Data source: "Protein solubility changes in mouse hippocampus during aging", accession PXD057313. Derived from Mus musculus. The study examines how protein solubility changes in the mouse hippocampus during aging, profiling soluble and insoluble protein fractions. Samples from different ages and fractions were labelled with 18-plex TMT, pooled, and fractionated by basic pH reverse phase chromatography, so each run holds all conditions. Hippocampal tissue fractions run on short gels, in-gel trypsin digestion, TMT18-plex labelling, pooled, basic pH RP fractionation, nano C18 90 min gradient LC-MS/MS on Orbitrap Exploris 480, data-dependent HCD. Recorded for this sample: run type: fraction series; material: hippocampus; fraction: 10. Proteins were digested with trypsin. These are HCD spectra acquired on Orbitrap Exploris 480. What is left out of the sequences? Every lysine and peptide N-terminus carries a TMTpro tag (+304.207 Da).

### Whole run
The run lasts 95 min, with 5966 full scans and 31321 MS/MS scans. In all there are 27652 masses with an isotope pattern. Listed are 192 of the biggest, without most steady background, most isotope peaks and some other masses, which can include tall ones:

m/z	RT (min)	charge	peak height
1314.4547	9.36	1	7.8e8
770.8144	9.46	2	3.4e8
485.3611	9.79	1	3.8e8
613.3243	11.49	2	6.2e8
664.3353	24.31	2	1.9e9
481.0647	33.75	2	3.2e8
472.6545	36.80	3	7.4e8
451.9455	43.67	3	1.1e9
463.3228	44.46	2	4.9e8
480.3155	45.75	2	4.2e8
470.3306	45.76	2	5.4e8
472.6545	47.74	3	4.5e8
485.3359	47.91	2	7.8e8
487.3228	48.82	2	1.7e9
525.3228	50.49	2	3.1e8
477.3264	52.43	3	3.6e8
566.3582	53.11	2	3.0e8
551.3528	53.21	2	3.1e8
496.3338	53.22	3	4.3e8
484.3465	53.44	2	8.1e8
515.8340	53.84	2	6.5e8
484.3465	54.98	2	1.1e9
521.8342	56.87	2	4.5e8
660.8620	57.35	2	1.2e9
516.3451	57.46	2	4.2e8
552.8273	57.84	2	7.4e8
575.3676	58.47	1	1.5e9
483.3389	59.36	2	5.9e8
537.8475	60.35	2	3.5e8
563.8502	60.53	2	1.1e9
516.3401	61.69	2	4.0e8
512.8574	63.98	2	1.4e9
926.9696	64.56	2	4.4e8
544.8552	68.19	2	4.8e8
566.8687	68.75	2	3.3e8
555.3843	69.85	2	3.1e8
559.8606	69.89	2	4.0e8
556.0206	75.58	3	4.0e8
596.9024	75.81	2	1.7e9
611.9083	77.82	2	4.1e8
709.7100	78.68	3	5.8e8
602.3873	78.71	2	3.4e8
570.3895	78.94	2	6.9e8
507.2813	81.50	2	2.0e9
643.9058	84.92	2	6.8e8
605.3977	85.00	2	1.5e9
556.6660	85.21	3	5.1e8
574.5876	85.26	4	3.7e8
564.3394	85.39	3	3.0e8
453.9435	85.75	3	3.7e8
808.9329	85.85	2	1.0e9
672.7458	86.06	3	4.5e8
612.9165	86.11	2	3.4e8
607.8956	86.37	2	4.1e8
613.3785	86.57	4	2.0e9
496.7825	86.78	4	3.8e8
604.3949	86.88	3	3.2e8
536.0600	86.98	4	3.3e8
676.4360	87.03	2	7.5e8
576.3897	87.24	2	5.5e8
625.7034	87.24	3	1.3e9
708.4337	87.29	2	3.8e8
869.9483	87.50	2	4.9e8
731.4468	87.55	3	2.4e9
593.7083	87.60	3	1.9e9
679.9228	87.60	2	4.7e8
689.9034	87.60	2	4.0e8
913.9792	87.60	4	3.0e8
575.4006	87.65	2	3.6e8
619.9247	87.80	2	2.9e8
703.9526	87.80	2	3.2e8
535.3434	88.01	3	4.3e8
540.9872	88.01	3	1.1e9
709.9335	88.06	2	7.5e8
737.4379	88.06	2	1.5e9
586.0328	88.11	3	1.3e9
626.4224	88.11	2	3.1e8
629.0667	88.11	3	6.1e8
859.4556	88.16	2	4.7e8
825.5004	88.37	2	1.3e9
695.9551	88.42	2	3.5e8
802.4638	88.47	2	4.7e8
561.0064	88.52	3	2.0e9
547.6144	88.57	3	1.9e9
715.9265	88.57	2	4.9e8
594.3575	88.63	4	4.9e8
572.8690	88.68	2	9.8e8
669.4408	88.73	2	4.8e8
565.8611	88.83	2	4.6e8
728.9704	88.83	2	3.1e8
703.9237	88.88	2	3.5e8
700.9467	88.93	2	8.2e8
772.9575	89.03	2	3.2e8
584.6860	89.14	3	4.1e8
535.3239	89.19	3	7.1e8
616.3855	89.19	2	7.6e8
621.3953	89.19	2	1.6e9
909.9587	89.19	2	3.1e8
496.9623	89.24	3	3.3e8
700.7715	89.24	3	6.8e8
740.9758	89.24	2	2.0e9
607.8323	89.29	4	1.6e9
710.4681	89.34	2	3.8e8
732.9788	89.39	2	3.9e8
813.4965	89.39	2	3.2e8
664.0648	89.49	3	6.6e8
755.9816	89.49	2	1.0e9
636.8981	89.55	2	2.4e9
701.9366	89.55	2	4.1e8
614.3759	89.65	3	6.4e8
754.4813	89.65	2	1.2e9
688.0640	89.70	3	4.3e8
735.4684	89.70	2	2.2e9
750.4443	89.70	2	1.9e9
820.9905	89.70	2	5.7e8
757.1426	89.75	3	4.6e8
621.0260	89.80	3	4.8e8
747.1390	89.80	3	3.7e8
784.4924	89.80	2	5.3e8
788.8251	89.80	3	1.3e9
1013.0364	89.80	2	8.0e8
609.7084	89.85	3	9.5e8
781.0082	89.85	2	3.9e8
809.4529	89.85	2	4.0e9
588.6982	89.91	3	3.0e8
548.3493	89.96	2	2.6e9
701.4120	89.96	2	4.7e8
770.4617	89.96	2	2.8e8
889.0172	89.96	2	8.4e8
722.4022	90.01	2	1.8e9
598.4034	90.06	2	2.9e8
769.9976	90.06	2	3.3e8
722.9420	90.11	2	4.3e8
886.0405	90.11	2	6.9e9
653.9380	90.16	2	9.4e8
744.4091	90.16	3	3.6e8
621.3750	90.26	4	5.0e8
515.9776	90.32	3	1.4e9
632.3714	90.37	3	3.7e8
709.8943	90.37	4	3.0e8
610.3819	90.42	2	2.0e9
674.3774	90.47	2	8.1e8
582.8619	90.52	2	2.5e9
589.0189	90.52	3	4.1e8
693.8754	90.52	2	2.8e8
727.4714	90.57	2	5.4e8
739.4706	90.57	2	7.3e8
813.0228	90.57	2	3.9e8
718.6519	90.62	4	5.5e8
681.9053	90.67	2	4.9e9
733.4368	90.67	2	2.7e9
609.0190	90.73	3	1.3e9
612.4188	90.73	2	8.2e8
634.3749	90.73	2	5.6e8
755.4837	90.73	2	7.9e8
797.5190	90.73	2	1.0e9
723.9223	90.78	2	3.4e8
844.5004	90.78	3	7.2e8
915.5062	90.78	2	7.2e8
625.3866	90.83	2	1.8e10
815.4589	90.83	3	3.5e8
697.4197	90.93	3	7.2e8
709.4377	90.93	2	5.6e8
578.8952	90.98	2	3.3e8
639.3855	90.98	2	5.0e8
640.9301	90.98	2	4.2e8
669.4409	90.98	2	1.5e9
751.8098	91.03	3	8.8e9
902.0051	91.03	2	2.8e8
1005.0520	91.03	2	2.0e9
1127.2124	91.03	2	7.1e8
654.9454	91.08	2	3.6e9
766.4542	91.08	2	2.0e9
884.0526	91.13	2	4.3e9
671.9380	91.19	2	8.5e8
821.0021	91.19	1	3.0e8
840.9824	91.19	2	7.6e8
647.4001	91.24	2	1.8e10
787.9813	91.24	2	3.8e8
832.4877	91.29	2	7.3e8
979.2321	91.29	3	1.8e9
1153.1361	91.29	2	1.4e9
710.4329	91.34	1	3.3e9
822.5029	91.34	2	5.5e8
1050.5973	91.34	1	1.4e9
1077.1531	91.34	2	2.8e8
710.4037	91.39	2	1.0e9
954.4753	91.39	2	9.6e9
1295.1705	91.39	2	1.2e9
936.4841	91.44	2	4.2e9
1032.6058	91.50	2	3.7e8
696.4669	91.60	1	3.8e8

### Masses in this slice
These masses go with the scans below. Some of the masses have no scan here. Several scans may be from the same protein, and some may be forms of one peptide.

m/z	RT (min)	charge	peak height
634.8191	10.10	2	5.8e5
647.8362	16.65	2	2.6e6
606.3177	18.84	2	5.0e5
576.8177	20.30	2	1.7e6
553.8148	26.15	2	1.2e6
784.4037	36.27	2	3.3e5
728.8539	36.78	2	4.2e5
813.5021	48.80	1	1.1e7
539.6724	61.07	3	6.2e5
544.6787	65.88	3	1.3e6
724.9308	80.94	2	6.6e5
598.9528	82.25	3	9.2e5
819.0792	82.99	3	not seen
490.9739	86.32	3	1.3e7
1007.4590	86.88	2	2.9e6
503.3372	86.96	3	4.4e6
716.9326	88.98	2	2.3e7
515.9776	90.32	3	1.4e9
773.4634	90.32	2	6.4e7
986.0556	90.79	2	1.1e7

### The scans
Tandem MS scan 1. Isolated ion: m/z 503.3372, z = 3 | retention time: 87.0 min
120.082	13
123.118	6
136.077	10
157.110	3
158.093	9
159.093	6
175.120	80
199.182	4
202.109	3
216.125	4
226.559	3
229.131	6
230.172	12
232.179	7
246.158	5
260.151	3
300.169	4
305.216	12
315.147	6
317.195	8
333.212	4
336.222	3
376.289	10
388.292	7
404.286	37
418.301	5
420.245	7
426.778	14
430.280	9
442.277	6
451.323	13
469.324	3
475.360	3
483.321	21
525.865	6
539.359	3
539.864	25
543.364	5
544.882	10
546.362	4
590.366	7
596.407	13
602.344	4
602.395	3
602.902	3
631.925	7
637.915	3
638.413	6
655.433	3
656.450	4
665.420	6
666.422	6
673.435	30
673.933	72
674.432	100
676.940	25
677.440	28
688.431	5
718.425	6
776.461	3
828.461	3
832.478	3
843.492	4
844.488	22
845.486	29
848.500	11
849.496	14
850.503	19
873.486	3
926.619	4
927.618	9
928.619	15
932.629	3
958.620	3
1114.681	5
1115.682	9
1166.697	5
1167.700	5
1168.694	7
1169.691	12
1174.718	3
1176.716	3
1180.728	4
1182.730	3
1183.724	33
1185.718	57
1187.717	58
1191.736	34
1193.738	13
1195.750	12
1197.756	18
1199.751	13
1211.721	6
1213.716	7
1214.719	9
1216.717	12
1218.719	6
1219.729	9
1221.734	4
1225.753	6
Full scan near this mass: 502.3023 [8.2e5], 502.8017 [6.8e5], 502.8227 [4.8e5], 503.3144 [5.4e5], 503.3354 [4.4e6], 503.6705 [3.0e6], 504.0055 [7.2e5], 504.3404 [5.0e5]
Proposed peptide: DKLLIAAR, 99%
From: E3 ubiquitin-protein ligase TRIP12 (Trip12, G5E870)
Matched peaks: 157.110 (y1-18), 158.093 (y1-17), 175.120 (y1), 229.131 (y2-17), 246.158 (y2), 300.169 (y3-17), 305.216 (whole tag), 317.195 (y3), 420.245 (b1), 426.778 (b2^2+), 430.280 (y4), 483.321 (b3^2+), 539.864 (b4^2+), 543.364 (y5), 544.882 (y7^2+), 596.407 (b5^2+), 631.925 (b6^2+), 656.450 (y6)

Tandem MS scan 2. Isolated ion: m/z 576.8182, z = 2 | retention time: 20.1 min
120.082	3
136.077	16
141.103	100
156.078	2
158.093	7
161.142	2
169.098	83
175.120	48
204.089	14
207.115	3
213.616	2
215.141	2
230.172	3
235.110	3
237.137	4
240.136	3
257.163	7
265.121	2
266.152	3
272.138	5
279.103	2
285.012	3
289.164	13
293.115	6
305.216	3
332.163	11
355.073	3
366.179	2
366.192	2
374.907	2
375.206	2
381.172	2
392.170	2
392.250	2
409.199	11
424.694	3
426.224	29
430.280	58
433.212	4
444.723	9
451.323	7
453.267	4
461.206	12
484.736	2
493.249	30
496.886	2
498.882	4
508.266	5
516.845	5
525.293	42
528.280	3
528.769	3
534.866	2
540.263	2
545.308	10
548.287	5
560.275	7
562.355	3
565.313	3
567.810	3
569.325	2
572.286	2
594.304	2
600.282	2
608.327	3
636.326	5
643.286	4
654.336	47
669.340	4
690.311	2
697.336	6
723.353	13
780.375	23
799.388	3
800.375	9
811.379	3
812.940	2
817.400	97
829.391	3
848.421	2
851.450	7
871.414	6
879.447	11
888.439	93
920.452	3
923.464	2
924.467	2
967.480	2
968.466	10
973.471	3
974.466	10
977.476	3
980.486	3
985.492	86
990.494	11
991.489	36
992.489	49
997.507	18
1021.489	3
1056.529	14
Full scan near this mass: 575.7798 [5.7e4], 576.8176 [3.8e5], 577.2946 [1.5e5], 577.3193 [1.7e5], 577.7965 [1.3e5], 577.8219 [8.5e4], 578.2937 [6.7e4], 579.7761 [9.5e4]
Proposed peptide: SSEDGVVR, 98%
From: E3 ubiquitin-protein ligase Praja-2 (Pja2, Q80U04)
Matched peaks: 158.093 (y1-17), 175.120 (y1), 257.163 (y2-17), 305.216 (whole tag), 392.250 (b1), 430.280 (y4), 528.280 (y5-17), 545.308 (y5), 567.810 (precursor-18^2+), 608.327 (b3), 723.353 (b4), 780.375 (b5), 851.450 (a6), 879.447 (b6)

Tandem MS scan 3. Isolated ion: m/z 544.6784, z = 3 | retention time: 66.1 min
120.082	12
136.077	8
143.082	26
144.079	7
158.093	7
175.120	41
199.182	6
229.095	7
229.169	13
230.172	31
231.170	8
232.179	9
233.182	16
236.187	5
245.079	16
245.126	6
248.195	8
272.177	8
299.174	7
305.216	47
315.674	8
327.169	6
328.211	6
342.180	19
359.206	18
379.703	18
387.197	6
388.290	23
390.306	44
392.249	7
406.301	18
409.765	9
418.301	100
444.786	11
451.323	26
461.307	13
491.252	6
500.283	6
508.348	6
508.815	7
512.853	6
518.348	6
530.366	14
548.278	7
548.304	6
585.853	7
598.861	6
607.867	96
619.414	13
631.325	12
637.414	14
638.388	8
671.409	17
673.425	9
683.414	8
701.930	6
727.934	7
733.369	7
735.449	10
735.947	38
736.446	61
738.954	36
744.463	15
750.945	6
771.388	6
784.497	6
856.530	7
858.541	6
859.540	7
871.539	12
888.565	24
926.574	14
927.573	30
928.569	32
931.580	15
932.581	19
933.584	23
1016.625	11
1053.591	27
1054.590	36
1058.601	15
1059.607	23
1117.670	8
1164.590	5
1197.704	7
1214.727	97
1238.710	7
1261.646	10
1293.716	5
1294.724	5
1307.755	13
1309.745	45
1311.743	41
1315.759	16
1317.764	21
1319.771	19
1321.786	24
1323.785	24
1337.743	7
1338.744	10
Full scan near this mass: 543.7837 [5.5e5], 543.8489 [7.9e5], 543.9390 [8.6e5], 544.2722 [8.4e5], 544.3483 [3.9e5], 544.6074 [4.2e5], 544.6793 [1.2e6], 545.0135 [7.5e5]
Proposed peptide: LPTGAPKPSR, 99%
From: Cytoskeleton-associated protein 5 (Ckap5, A2AGT5)
Matched peaks: 158.093 (y1-17), 175.120 (y1), 245.126 (y2-17), 305.216 (whole tag), 327.169 (int PTGA), 342.180 (y3-17), 359.206 (y3), 390.306 (a1), 418.301 (b1), 444.786 (y5^2+), 508.815 (y7^2+), 598.861 (y9-18^2+), 607.867 (y9^2+), 637.414 (b7^2+), 673.425 (b4), 744.463 (b5), 856.530 (int PTGAPK), 871.539 (y5-17), 888.565 (y5), 1016.625 (y7), 1117.670 (y8), 1197.704 (y9-17), 1214.727 (y9)

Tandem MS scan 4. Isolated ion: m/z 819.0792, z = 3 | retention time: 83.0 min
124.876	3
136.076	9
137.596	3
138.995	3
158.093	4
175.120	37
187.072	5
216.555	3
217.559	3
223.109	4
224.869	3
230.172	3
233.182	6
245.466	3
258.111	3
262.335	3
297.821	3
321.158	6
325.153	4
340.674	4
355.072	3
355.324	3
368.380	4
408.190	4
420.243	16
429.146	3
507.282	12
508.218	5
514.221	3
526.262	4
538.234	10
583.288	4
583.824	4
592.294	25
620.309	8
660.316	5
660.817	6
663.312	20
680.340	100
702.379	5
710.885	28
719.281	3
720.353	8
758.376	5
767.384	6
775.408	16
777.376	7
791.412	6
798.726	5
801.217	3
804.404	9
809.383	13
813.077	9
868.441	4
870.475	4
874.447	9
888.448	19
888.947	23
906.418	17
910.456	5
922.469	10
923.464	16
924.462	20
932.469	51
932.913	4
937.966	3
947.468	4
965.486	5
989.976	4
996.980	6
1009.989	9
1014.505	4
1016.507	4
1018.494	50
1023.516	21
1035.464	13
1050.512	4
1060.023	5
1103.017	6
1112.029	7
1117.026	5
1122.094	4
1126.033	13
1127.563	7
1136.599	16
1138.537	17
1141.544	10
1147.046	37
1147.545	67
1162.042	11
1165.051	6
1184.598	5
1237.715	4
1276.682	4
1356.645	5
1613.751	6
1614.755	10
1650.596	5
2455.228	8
Proposed peptide: DGDQGEEQRITIEPGTSYR, 99%
From: Receptor-type tyrosine-protein phosphatase delta (Ptprd, Q64487)
Matched peaks: 136.076 (immonium Y), 158.093 (y1-17), 175.120 (y1), 187.072 (int GE), 258.111 (int EQ), 321.158 (y2-17), 340.674 (y6^2+), 408.190 (y3-17), 420.243 (b1), 526.262 (y4), 583.288 (y5), 592.294 (b3), 660.316 (b9^2+), 660.817 (b9^2+ 13C), 663.312 (y6-17), 680.340 (y6), 702.379 (y12-17^2+), 710.885 (y12^2+), 720.353 (b4), 758.376 (b11-18^2+), 767.384 (b11^2+), 775.408 (y13^2+), 777.376 (b5), 809.383 (y7), 813.077 (precursor-18^3+), 868.441 (y15^2+), 888.448 (b13^2+), 888.947 (b13^2+ 13C), 906.418 (b6), 922.469 (y8), 923.464 (y16-18^2+), 932.469 (y16^2+), 965.486 (b15^2+), 989.976 (y17^2+), 1009.989 (y18-17^2+), 1018.494 (y18^2+), 1023.516 (y9), 1035.464 (b7), 1050.512 (b17-18^2+), 1136.599 (y10), 2455.228 (precursor)

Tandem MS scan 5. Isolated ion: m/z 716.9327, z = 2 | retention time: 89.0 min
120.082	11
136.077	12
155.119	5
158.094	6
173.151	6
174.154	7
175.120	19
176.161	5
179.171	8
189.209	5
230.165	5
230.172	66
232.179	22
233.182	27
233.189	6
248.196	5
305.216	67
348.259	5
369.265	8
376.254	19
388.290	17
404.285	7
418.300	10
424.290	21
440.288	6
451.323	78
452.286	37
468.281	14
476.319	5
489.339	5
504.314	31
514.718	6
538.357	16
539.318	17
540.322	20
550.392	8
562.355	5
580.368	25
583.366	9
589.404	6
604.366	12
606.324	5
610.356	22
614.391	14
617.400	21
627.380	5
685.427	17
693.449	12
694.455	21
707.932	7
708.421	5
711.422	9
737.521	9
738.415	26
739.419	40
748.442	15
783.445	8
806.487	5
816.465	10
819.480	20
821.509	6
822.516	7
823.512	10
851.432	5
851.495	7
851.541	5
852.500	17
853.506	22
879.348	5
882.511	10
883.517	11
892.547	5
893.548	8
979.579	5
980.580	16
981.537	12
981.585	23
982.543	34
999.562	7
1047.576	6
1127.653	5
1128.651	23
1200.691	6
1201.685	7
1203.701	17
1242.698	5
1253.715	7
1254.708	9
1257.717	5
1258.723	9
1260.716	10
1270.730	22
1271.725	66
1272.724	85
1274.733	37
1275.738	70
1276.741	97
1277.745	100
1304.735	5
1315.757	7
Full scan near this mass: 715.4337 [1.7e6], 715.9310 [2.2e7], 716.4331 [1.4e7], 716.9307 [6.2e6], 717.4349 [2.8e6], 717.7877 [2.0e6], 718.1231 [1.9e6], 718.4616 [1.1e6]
Proposed peptide: AQIMAYK, 95%
From: SWI/SNF-related matrix-associated actin-dependent regulator of chromatin subfamily A member 4 (Smarca4, Q3TKT4)
Matched peaks: 136.077 (immonium Y), 305.216 (whole tag), 348.259 (a1), 376.254 (b1), 451.323 (y1), 476.319 (a2), 504.314 (b2), 589.404 (a3), 614.391 (y2), 617.400 (b3), 685.427 (y3), 707.932 (precursor-18^2+), 708.421 (precursor-17^2+), 748.442 (b4), 816.465 (y4), 819.480 (b5), 982.543 (b6)

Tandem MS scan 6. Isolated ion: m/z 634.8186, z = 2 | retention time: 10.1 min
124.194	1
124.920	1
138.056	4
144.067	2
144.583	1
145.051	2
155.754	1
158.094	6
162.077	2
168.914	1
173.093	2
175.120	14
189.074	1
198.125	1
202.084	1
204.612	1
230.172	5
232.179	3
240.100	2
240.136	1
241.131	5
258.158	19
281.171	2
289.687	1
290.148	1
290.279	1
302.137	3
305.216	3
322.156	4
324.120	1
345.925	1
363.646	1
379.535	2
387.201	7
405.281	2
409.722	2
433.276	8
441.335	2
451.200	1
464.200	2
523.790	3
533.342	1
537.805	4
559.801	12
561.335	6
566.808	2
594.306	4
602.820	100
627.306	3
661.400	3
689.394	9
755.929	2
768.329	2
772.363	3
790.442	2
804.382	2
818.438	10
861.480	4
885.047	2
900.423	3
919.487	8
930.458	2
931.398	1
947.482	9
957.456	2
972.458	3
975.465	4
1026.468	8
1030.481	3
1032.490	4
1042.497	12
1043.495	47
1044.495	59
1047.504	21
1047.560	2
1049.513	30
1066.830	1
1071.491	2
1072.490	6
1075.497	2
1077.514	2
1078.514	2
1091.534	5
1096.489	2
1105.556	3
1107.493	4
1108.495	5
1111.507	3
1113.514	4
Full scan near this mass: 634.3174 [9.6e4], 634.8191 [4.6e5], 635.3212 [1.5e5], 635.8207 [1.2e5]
Proposed peptide: QQQEEM[Oxidation]R, 90%
From: Microtubule-actin cross-linking factor 1, isoforms 1/2/3/4 (Macf1, Q9QXZ0) (or a close relative)
Matched peaks: 158.094 (y1-17), 175.120 (y1), 258.158 (y2-64), 305.216 (whole tag), 322.156 (y2), 387.201 (y3-64), 405.281 (a1), 433.276 (b1), 451.200 (y3), 533.342 (a2), 561.335 (b2), 602.820 (precursor-64^2+), 661.400 (a3), 689.394 (b3), 772.363 (y6-64), 790.442 (a4), 818.438 (b4), 919.487 (a5), 930.458 (b5-17), 947.482 (b5)

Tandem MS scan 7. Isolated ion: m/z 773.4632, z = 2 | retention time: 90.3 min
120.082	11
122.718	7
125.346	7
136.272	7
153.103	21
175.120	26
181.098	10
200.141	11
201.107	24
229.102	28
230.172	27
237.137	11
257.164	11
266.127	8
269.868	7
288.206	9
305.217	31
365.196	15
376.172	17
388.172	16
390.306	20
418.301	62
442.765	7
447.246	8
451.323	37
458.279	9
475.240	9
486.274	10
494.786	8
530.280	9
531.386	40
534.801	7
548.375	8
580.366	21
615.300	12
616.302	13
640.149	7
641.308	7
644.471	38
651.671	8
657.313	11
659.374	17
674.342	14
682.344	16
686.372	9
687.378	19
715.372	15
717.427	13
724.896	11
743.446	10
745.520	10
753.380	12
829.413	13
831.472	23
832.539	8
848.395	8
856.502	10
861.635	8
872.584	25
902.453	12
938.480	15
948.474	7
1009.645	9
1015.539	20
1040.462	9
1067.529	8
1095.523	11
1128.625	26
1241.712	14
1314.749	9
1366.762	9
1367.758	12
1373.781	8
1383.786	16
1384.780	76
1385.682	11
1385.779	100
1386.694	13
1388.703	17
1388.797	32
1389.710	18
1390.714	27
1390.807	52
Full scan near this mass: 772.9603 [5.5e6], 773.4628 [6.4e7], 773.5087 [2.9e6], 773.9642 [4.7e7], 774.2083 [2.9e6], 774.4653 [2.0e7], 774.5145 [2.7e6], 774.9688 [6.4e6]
Proposed peptide: LILEVHQFSR, 98%
From: Spectrin beta chain, non-erythrocytic 1 (Sptbn1, Q62261)
Matched peaks: 120.082 (immonium F), 175.120 (y1), 305.217 (whole tag), 365.196 (int VHQ), 390.306 (a1), 418.301 (b1), 531.386 (b2), 644.471 (b3), 657.313 (y5-17), 674.342 (y5), 872.584 (b5), 902.453 (y7), 1009.645 (b6), 1015.539 (y8), 1128.625 (y9)

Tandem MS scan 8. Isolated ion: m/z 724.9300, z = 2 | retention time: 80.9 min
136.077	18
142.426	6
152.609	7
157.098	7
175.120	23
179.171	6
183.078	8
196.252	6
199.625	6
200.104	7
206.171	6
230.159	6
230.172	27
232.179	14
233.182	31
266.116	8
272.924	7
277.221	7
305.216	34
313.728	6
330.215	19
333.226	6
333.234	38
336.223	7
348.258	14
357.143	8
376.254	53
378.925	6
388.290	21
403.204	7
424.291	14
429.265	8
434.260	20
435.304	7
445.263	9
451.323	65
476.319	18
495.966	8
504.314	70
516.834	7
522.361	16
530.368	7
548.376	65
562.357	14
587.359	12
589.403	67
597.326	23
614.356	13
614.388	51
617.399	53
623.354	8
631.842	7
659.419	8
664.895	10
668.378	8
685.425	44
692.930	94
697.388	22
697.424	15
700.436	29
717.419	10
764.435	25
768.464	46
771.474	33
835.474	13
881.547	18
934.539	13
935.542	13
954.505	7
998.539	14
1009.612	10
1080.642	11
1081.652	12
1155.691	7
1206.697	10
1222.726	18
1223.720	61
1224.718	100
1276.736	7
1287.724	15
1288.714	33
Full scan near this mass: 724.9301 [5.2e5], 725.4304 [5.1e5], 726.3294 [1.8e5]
Compared with scan 5, the neutral mass is about 15.99 Da heavier. Shared peaks include scan 5's b1, b2, b3, y1, y2 and y3. Shifted by that mass: scan 5's b4 to 764.435, b5 to 835.474, b6 to 998.539.
Proposed peptide: AQIM[Oxidation]AYK, 98%
From: SWI/SNF-related matrix-associated actin-dependent regulator of chromatin subfamily A member 4 (Smarca4, Q3TKT4)
Matched peaks: 136.077 (immonium Y), 305.216 (whole tag), 348.258 (a1), 376.254 (b1), 451.323 (y1), 476.319 (a2), 504.314 (b2), 589.403 (a3), 614.388 (y2), 617.399 (b3), 685.425 (y3), 692.930 (precursor-64^2+), 700.436 (b4-64), 764.435 (b4), 768.464 (y4-64), 771.474 (b5-64), 835.474 (b5), 881.547 (y5-64), 934.539 (b6-64), 935.542 (b6-64 13C), 998.539 (b6), 1009.612 (y6-64)

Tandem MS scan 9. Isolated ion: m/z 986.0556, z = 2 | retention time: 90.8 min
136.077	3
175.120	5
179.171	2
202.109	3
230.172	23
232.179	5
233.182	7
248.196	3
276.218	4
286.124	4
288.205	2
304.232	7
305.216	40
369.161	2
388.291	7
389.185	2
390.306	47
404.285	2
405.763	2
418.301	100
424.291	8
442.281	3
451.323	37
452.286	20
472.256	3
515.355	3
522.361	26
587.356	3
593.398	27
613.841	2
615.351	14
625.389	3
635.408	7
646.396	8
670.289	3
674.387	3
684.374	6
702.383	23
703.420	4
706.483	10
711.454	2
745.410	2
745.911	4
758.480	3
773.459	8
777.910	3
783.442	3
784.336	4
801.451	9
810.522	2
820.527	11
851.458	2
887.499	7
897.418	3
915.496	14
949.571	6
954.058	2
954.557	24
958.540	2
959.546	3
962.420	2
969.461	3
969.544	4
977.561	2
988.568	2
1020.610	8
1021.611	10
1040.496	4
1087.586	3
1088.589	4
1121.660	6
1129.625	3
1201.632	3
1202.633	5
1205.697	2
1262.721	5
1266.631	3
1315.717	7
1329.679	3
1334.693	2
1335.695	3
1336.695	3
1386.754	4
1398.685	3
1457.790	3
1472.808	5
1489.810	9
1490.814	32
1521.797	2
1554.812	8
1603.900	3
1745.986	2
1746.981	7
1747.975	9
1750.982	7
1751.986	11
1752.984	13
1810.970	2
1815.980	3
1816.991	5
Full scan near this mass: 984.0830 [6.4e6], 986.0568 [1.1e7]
Proposed peptide: LPMGM[Oxidation]TAENLAAK, 99%
From: 3-ketoacyl-CoA thiolase, mitochondrial (Acaa2, Q8BWT1)
Matched peaks: 286.124 (int PMG), 305.216 (whole tag), 390.306 (a1), 418.301 (b1), 451.323 (y1), 515.355 (b2), 522.361 (y2), 593.398 (y3), 646.396 (b3), 703.420 (b4), 706.483 (y4), 820.527 (y5), 887.499 (b6-64), 949.571 (y6), 954.058 (precursor-64^2+), 958.540 (b7-64), 1020.610 (y7), 1087.586 (b8-64), 1121.660 (y8), 1201.632 (b9-64), 1489.810 (y12-64)

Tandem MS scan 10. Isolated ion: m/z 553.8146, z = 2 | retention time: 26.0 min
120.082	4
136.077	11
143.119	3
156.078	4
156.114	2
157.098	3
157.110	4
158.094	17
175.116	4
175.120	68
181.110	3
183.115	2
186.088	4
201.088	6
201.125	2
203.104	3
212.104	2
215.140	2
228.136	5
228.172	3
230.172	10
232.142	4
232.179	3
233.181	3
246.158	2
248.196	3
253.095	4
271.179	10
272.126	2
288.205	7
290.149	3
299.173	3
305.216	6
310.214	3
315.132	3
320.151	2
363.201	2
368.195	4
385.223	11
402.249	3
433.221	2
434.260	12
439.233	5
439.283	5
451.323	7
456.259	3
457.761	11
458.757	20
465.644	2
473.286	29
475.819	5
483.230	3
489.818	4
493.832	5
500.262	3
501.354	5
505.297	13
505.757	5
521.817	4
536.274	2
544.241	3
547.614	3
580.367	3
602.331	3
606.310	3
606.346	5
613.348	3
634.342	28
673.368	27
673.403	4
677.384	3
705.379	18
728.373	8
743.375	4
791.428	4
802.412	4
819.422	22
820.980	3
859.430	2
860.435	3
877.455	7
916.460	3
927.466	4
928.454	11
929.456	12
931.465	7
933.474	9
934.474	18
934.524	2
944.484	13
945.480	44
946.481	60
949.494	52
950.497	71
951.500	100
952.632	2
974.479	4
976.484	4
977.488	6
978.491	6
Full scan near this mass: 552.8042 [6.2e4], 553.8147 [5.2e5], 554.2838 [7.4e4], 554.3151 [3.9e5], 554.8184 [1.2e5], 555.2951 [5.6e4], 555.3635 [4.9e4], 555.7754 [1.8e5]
Proposed peptide: EAEANLR, 98%
From: E3 ubiquitin-protein ligase HECTD1 (Hectd1, Q69ZR2) (or a close relative)
Matched peaks: 157.110 (y1-18), 158.094 (y1-17), 175.120 (y1), 271.179 (y2-17), 272.126 (int AEA), 288.205 (y2), 299.173 (int ANL), 305.216 (whole tag), 315.132 (int EAN), 385.223 (y3-17), 402.249 (y3), 434.260 (b1), 456.259 (y4-17), 473.286 (y4), 505.297 (b2), 602.331 (y5), 606.346 (a3), 634.342 (b3), 673.368 (y6), 677.384 (a4), 705.379 (b4), 791.428 (a5), 819.422 (b5)

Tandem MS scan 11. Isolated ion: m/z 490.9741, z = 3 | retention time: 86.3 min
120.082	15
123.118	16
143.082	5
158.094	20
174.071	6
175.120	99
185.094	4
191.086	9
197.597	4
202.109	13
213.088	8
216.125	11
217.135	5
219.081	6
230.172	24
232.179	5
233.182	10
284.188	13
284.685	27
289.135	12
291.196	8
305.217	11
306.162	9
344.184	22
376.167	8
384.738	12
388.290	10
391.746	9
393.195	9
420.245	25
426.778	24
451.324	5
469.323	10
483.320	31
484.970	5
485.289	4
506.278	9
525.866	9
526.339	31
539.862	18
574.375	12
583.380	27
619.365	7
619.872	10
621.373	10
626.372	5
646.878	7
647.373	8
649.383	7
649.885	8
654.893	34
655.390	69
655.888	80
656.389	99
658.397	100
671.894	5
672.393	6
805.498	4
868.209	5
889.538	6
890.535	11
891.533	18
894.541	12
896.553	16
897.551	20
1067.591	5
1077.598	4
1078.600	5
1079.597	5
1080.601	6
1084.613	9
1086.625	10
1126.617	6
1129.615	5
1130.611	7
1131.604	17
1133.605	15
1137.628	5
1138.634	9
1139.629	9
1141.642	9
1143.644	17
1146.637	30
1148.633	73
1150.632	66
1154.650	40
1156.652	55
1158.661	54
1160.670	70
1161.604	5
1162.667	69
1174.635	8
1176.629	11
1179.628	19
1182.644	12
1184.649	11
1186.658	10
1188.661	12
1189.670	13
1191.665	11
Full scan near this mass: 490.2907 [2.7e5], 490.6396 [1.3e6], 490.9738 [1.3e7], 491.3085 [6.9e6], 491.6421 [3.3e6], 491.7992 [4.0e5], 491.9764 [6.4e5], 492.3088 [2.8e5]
Proposed peptide: DKLLSMR, 99%
From: Cilia- and flagella-associated protein 36 (Cfap36, Q8C6E0)
Matched peaks: 158.094 (y1-17), 175.120 (y1), 289.135 (y2-17), 305.217 (whole tag), 306.162 (y2), 376.167 (y3-17), 393.195 (y3), 420.245 (b1), 426.778 (b2^2+), 483.320 (b3^2+), 484.970 (precursor-18^3+), 506.278 (y4), 526.339 (y6^2+), 539.862 (b4^2+), 574.375 (b5-18^2+), 583.380 (b5^2+), 619.365 (y5)

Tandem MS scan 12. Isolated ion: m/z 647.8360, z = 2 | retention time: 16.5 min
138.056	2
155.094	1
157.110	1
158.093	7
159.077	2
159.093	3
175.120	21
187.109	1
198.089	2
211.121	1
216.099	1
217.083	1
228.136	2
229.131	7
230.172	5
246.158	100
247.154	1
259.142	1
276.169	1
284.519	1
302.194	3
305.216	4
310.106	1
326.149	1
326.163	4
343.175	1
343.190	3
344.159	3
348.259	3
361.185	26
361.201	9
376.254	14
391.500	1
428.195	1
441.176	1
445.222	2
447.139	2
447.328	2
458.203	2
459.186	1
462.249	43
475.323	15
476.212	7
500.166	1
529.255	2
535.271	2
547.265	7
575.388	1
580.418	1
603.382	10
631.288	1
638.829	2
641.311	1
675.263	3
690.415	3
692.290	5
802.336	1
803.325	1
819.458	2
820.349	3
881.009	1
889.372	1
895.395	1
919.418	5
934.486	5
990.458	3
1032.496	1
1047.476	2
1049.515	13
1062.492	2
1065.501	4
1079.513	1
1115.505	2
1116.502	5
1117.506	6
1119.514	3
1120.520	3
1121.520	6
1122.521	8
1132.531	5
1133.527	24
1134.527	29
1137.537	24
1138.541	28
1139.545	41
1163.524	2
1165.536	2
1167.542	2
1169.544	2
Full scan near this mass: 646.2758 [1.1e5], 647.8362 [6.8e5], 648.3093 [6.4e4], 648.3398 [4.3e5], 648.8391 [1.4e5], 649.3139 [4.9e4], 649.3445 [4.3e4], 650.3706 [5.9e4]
Proposed peptide: AVQSEDDAR, 99%
From: MAP kinase-activating death domain protein (Madd, Q80U28)
Matched peaks: 157.110 (y1-18), 158.093 (y1-17), 175.120 (y1), 198.089 (int QS-18), 216.099 (int QS), 217.083 (int SE), 228.136 (int VQ), 229.131 (y2-17), 246.158 (y2), 305.216 (whole tag), 343.175 (y3-18), 344.159 (y3-17), 348.259 (a1), 361.185 (y3), 376.254 (b1), 447.139 (int SEDD), 447.328 (a2), 458.203 (y4-18), 459.186 (y4-17), 475.323 (b2), 476.212 (y4), 575.388 (a3), 603.382 (b3), 638.829 (precursor-18^2+), 675.263 (y6-17), 690.415 (b4), 692.290 (y6), 802.336 (y7-18), 803.325 (y7-17), 819.458 (b5), 820.349 (y7), 919.418 (y8), 934.486 (b6), 1032.496 (b7-17), 1049.515 (b7)

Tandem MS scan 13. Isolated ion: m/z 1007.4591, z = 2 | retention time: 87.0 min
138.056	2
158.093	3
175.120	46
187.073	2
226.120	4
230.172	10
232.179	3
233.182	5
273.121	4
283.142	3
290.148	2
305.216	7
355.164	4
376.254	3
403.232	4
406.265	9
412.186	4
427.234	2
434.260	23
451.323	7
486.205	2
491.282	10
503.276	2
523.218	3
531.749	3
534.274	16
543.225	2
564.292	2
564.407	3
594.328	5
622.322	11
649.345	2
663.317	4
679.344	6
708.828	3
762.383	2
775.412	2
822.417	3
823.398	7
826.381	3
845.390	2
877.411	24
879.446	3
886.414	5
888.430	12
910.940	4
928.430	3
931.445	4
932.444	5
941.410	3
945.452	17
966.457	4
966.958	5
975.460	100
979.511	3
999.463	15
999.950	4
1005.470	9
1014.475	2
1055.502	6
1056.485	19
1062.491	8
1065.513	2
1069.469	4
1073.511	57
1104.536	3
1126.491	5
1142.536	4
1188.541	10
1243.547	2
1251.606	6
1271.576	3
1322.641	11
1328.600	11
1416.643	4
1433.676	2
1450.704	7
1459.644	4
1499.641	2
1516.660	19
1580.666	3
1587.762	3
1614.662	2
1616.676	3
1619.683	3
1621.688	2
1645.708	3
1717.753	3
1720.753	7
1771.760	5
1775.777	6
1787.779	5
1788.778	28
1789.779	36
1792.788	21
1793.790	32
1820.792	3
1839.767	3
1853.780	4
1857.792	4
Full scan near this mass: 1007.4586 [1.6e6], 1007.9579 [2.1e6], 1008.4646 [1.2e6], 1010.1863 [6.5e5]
Proposed peptide: EGMGM[Oxidation]DQGPQEMIDR, 99%
From: MAP kinase-activating death domain protein (Madd, Q80U28)
Matched peaks: 158.093 (y1-17), 175.120 (y1), 273.121 (y2-17), 283.142 (int QGP), 290.148 (y2), 305.216 (whole tag), 355.164 (int PQE), 403.232 (y3), 406.265 (a1), 412.186 (int GPQE), 434.260 (b1), 486.205 (int PQEM), 491.282 (b2), 534.274 (y4), 594.328 (a3), 622.322 (b3), 663.317 (y5), 679.344 (b4), 762.383 (b5-64), 826.381 (b5), 877.411 (b6-64), 888.430 (y7), 928.430 (y8-17), 941.410 (b6), 945.452 (y8), 975.460 (precursor-64^2+), 1005.470 (b7-64), 1055.502 (y9-18), 1056.485 (y9-17), 1062.491 (b8-64), 1069.469 (b7), 1073.511 (y9), 1126.491 (b8), 1188.541 (y10), 1271.576 (y11-64), 1328.600 (y12-64), 1416.643 (b11-64), 1459.644 (y13-64), 1516.660 (y14-64), 1580.666 (y14)

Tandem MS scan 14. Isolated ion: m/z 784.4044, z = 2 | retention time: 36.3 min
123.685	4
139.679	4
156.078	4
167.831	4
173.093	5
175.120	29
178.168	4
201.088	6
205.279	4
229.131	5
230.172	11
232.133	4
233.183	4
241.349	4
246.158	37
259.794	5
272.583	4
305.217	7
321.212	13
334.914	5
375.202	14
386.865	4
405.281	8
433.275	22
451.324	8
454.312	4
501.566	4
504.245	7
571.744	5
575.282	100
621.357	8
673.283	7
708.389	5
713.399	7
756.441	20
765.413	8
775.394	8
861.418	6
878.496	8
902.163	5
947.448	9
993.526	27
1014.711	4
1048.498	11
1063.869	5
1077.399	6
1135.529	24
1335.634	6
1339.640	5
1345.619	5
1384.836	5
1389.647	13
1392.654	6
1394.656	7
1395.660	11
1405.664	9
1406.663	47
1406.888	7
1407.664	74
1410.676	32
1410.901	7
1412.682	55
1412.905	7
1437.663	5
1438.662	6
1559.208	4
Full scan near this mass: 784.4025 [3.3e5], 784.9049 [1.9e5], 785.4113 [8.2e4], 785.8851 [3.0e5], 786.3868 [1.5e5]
Proposed peptide: QSTSGLDAEEAR, 99%
From: Microtubule-actin cross-linking factor 1, isoforms 1/2/3/4 (Macf1, Q9QXZ0)
Matched peaks: 173.093 (int AE-28), 175.120 (y1), 201.088 (int AE), 229.131 (y2-17), 246.158 (y2), 305.217 (whole tag), 375.202 (y3), 405.281 (a1), 433.275 (b1), 504.245 (y4), 575.282 (y5), 621.357 (b3), 673.283 (y6-17), 708.389 (b4), 765.413 (b5), 775.394 (precursor-18^2+), 878.496 (b6), 947.448 (y9), 993.526 (b7), 1048.498 (y10), 1135.529 (y11)

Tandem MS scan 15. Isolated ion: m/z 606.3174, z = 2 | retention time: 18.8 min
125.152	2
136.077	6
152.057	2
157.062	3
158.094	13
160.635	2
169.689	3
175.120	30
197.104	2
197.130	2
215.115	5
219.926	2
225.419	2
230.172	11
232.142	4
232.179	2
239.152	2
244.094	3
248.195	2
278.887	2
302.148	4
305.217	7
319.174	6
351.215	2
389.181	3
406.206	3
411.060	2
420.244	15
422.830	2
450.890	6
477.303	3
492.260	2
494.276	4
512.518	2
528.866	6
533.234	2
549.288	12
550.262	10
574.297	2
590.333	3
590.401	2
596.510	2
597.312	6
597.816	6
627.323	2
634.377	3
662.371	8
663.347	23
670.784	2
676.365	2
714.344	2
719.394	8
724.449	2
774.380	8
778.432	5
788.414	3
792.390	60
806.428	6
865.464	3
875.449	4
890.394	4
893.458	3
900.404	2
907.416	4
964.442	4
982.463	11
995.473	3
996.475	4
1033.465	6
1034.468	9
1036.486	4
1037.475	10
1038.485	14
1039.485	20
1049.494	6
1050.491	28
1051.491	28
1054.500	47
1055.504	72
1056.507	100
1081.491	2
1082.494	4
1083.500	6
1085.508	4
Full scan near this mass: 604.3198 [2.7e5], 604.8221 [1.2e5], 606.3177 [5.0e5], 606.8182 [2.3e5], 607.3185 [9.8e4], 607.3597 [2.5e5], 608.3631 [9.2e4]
Proposed peptide: DEIGSSSGR, 99%
From: LysM and putative peptidoglycan-binding domain-containing protein 1 (Lysmd1, Q9D0E3)
Matched peaks: 158.094 (y1-17), 175.120 (y1), 215.115 (y2-17), 232.142 (y2), 302.148 (y3-17), 305.217 (whole tag), 319.174 (y3), 389.181 (y4-17), 406.206 (y4), 420.244 (b1), 533.234 (y6-17), 549.288 (b2), 550.262 (y6), 597.312 (precursor-18^2+), 597.816 (precursor-18^2+ 13C), 634.377 (a3), 662.371 (b3), 663.347 (y7), 719.394 (b4), 774.380 (y8-18), 778.432 (a5), 788.414 (b5-18), 792.390 (y8), 806.428 (b5), 865.464 (a6), 875.449 (b6-18), 893.458 (b6)

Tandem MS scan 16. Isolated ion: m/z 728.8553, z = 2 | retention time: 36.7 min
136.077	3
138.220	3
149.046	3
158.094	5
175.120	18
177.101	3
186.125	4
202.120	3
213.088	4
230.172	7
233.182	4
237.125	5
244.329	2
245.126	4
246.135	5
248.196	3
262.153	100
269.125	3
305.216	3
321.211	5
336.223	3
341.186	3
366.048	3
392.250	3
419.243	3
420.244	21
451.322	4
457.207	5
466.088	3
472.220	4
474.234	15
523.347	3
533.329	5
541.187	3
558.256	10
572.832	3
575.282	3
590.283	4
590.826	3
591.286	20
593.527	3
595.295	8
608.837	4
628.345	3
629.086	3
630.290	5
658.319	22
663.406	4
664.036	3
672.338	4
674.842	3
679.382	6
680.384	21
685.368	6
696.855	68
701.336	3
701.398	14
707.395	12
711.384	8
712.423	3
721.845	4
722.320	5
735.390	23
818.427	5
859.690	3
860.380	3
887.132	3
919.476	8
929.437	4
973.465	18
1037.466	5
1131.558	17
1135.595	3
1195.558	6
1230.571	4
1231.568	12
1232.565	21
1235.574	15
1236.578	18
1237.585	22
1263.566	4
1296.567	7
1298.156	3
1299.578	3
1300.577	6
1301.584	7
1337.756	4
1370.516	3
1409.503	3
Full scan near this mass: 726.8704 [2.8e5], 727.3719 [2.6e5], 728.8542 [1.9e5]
Proposed peptide: DISDM[Oxidation]TPDSR, 99%
From: Trafficking protein particle complex subunit 12 (Trappc12, Q8K2L8)
Matched peaks: 158.094 (y1-17), 175.120 (y1), 245.126 (y2-17), 262.153 (y2), 305.216 (whole tag), 392.250 (a1), 420.244 (b1), 457.207 (y4-17), 474.234 (y4), 533.329 (b2), 558.256 (y5-17), 575.282 (y5), 658.319 (y6-64), 696.855 (precursor-64^2+), 707.395 (a4), 722.320 (y6), 735.390 (b4), 818.427 (b5-64), 860.380 (y8-64), 919.476 (b6-64), 973.465 (y9-64), 1037.466 (y9), 1131.558 (b8-64), 1195.558 (b8)

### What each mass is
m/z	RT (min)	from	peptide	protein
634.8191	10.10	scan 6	QQQEEM[Oxidation]R	Macf1 (or a close relative)
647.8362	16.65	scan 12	AVQSEDDAR	Madd
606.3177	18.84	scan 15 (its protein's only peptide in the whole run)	DEIGSSSGR	Lysmd1 (rests on one peptide)
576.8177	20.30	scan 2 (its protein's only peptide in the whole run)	SSEDGVVR	Pja2 (rests on one peptide)
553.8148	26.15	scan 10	EAEANLR	Hectd1 (or a close relative)
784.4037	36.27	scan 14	QSTSGLDAEEAR	Macf1
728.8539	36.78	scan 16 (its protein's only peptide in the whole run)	DISDM[Oxidation]TPDSR	Trappc12 (rests on one peptide)
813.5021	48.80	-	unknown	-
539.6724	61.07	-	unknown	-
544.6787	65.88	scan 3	LPTGAPKPSR	Ckap5
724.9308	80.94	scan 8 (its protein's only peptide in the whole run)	AQIM[Oxidation]AYK	Smarca4 (rests on one peptide)
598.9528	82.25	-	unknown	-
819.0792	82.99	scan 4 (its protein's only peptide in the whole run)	DGDQGEEQRITIEPGTSYR	Ptprd (rests on one peptide)
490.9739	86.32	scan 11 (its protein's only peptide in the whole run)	DKLLSMR	Cfap36 (rests on one peptide)
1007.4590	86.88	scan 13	EGMGM[Oxidation]DQGPQEMIDR	Madd
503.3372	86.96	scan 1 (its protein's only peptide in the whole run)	DKLLIAAR	Trip12 (rests on one peptide)
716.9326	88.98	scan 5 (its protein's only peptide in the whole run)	AQIMAYK	Smarca4 (rests on one peptide)
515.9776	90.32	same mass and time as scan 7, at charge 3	LILEVHQFSR	Sptbn1
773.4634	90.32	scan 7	LILEVHQFSR	Sptbn1
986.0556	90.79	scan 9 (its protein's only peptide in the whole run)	LPMGM[Oxidation]TAENLAAK	Acaa2 (rests on one peptide)

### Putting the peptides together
- Scans 6 and 14: 2 peptides of Microtubule-actin cross-linking factor 1, isoforms 1/2/3/4 (Macf1, Q9QXZ0). These scans cover residues 2904-2915 and 5777-5783 of its 7354 residues. 1 of the peptides could also come from a close relative.
- Scans 12 and 13: 2 peptides of MAP kinase-activating death domain protein (Madd, Q80U28). These scans cover residues 985-993 and 1333-1347 of its 1577 residues.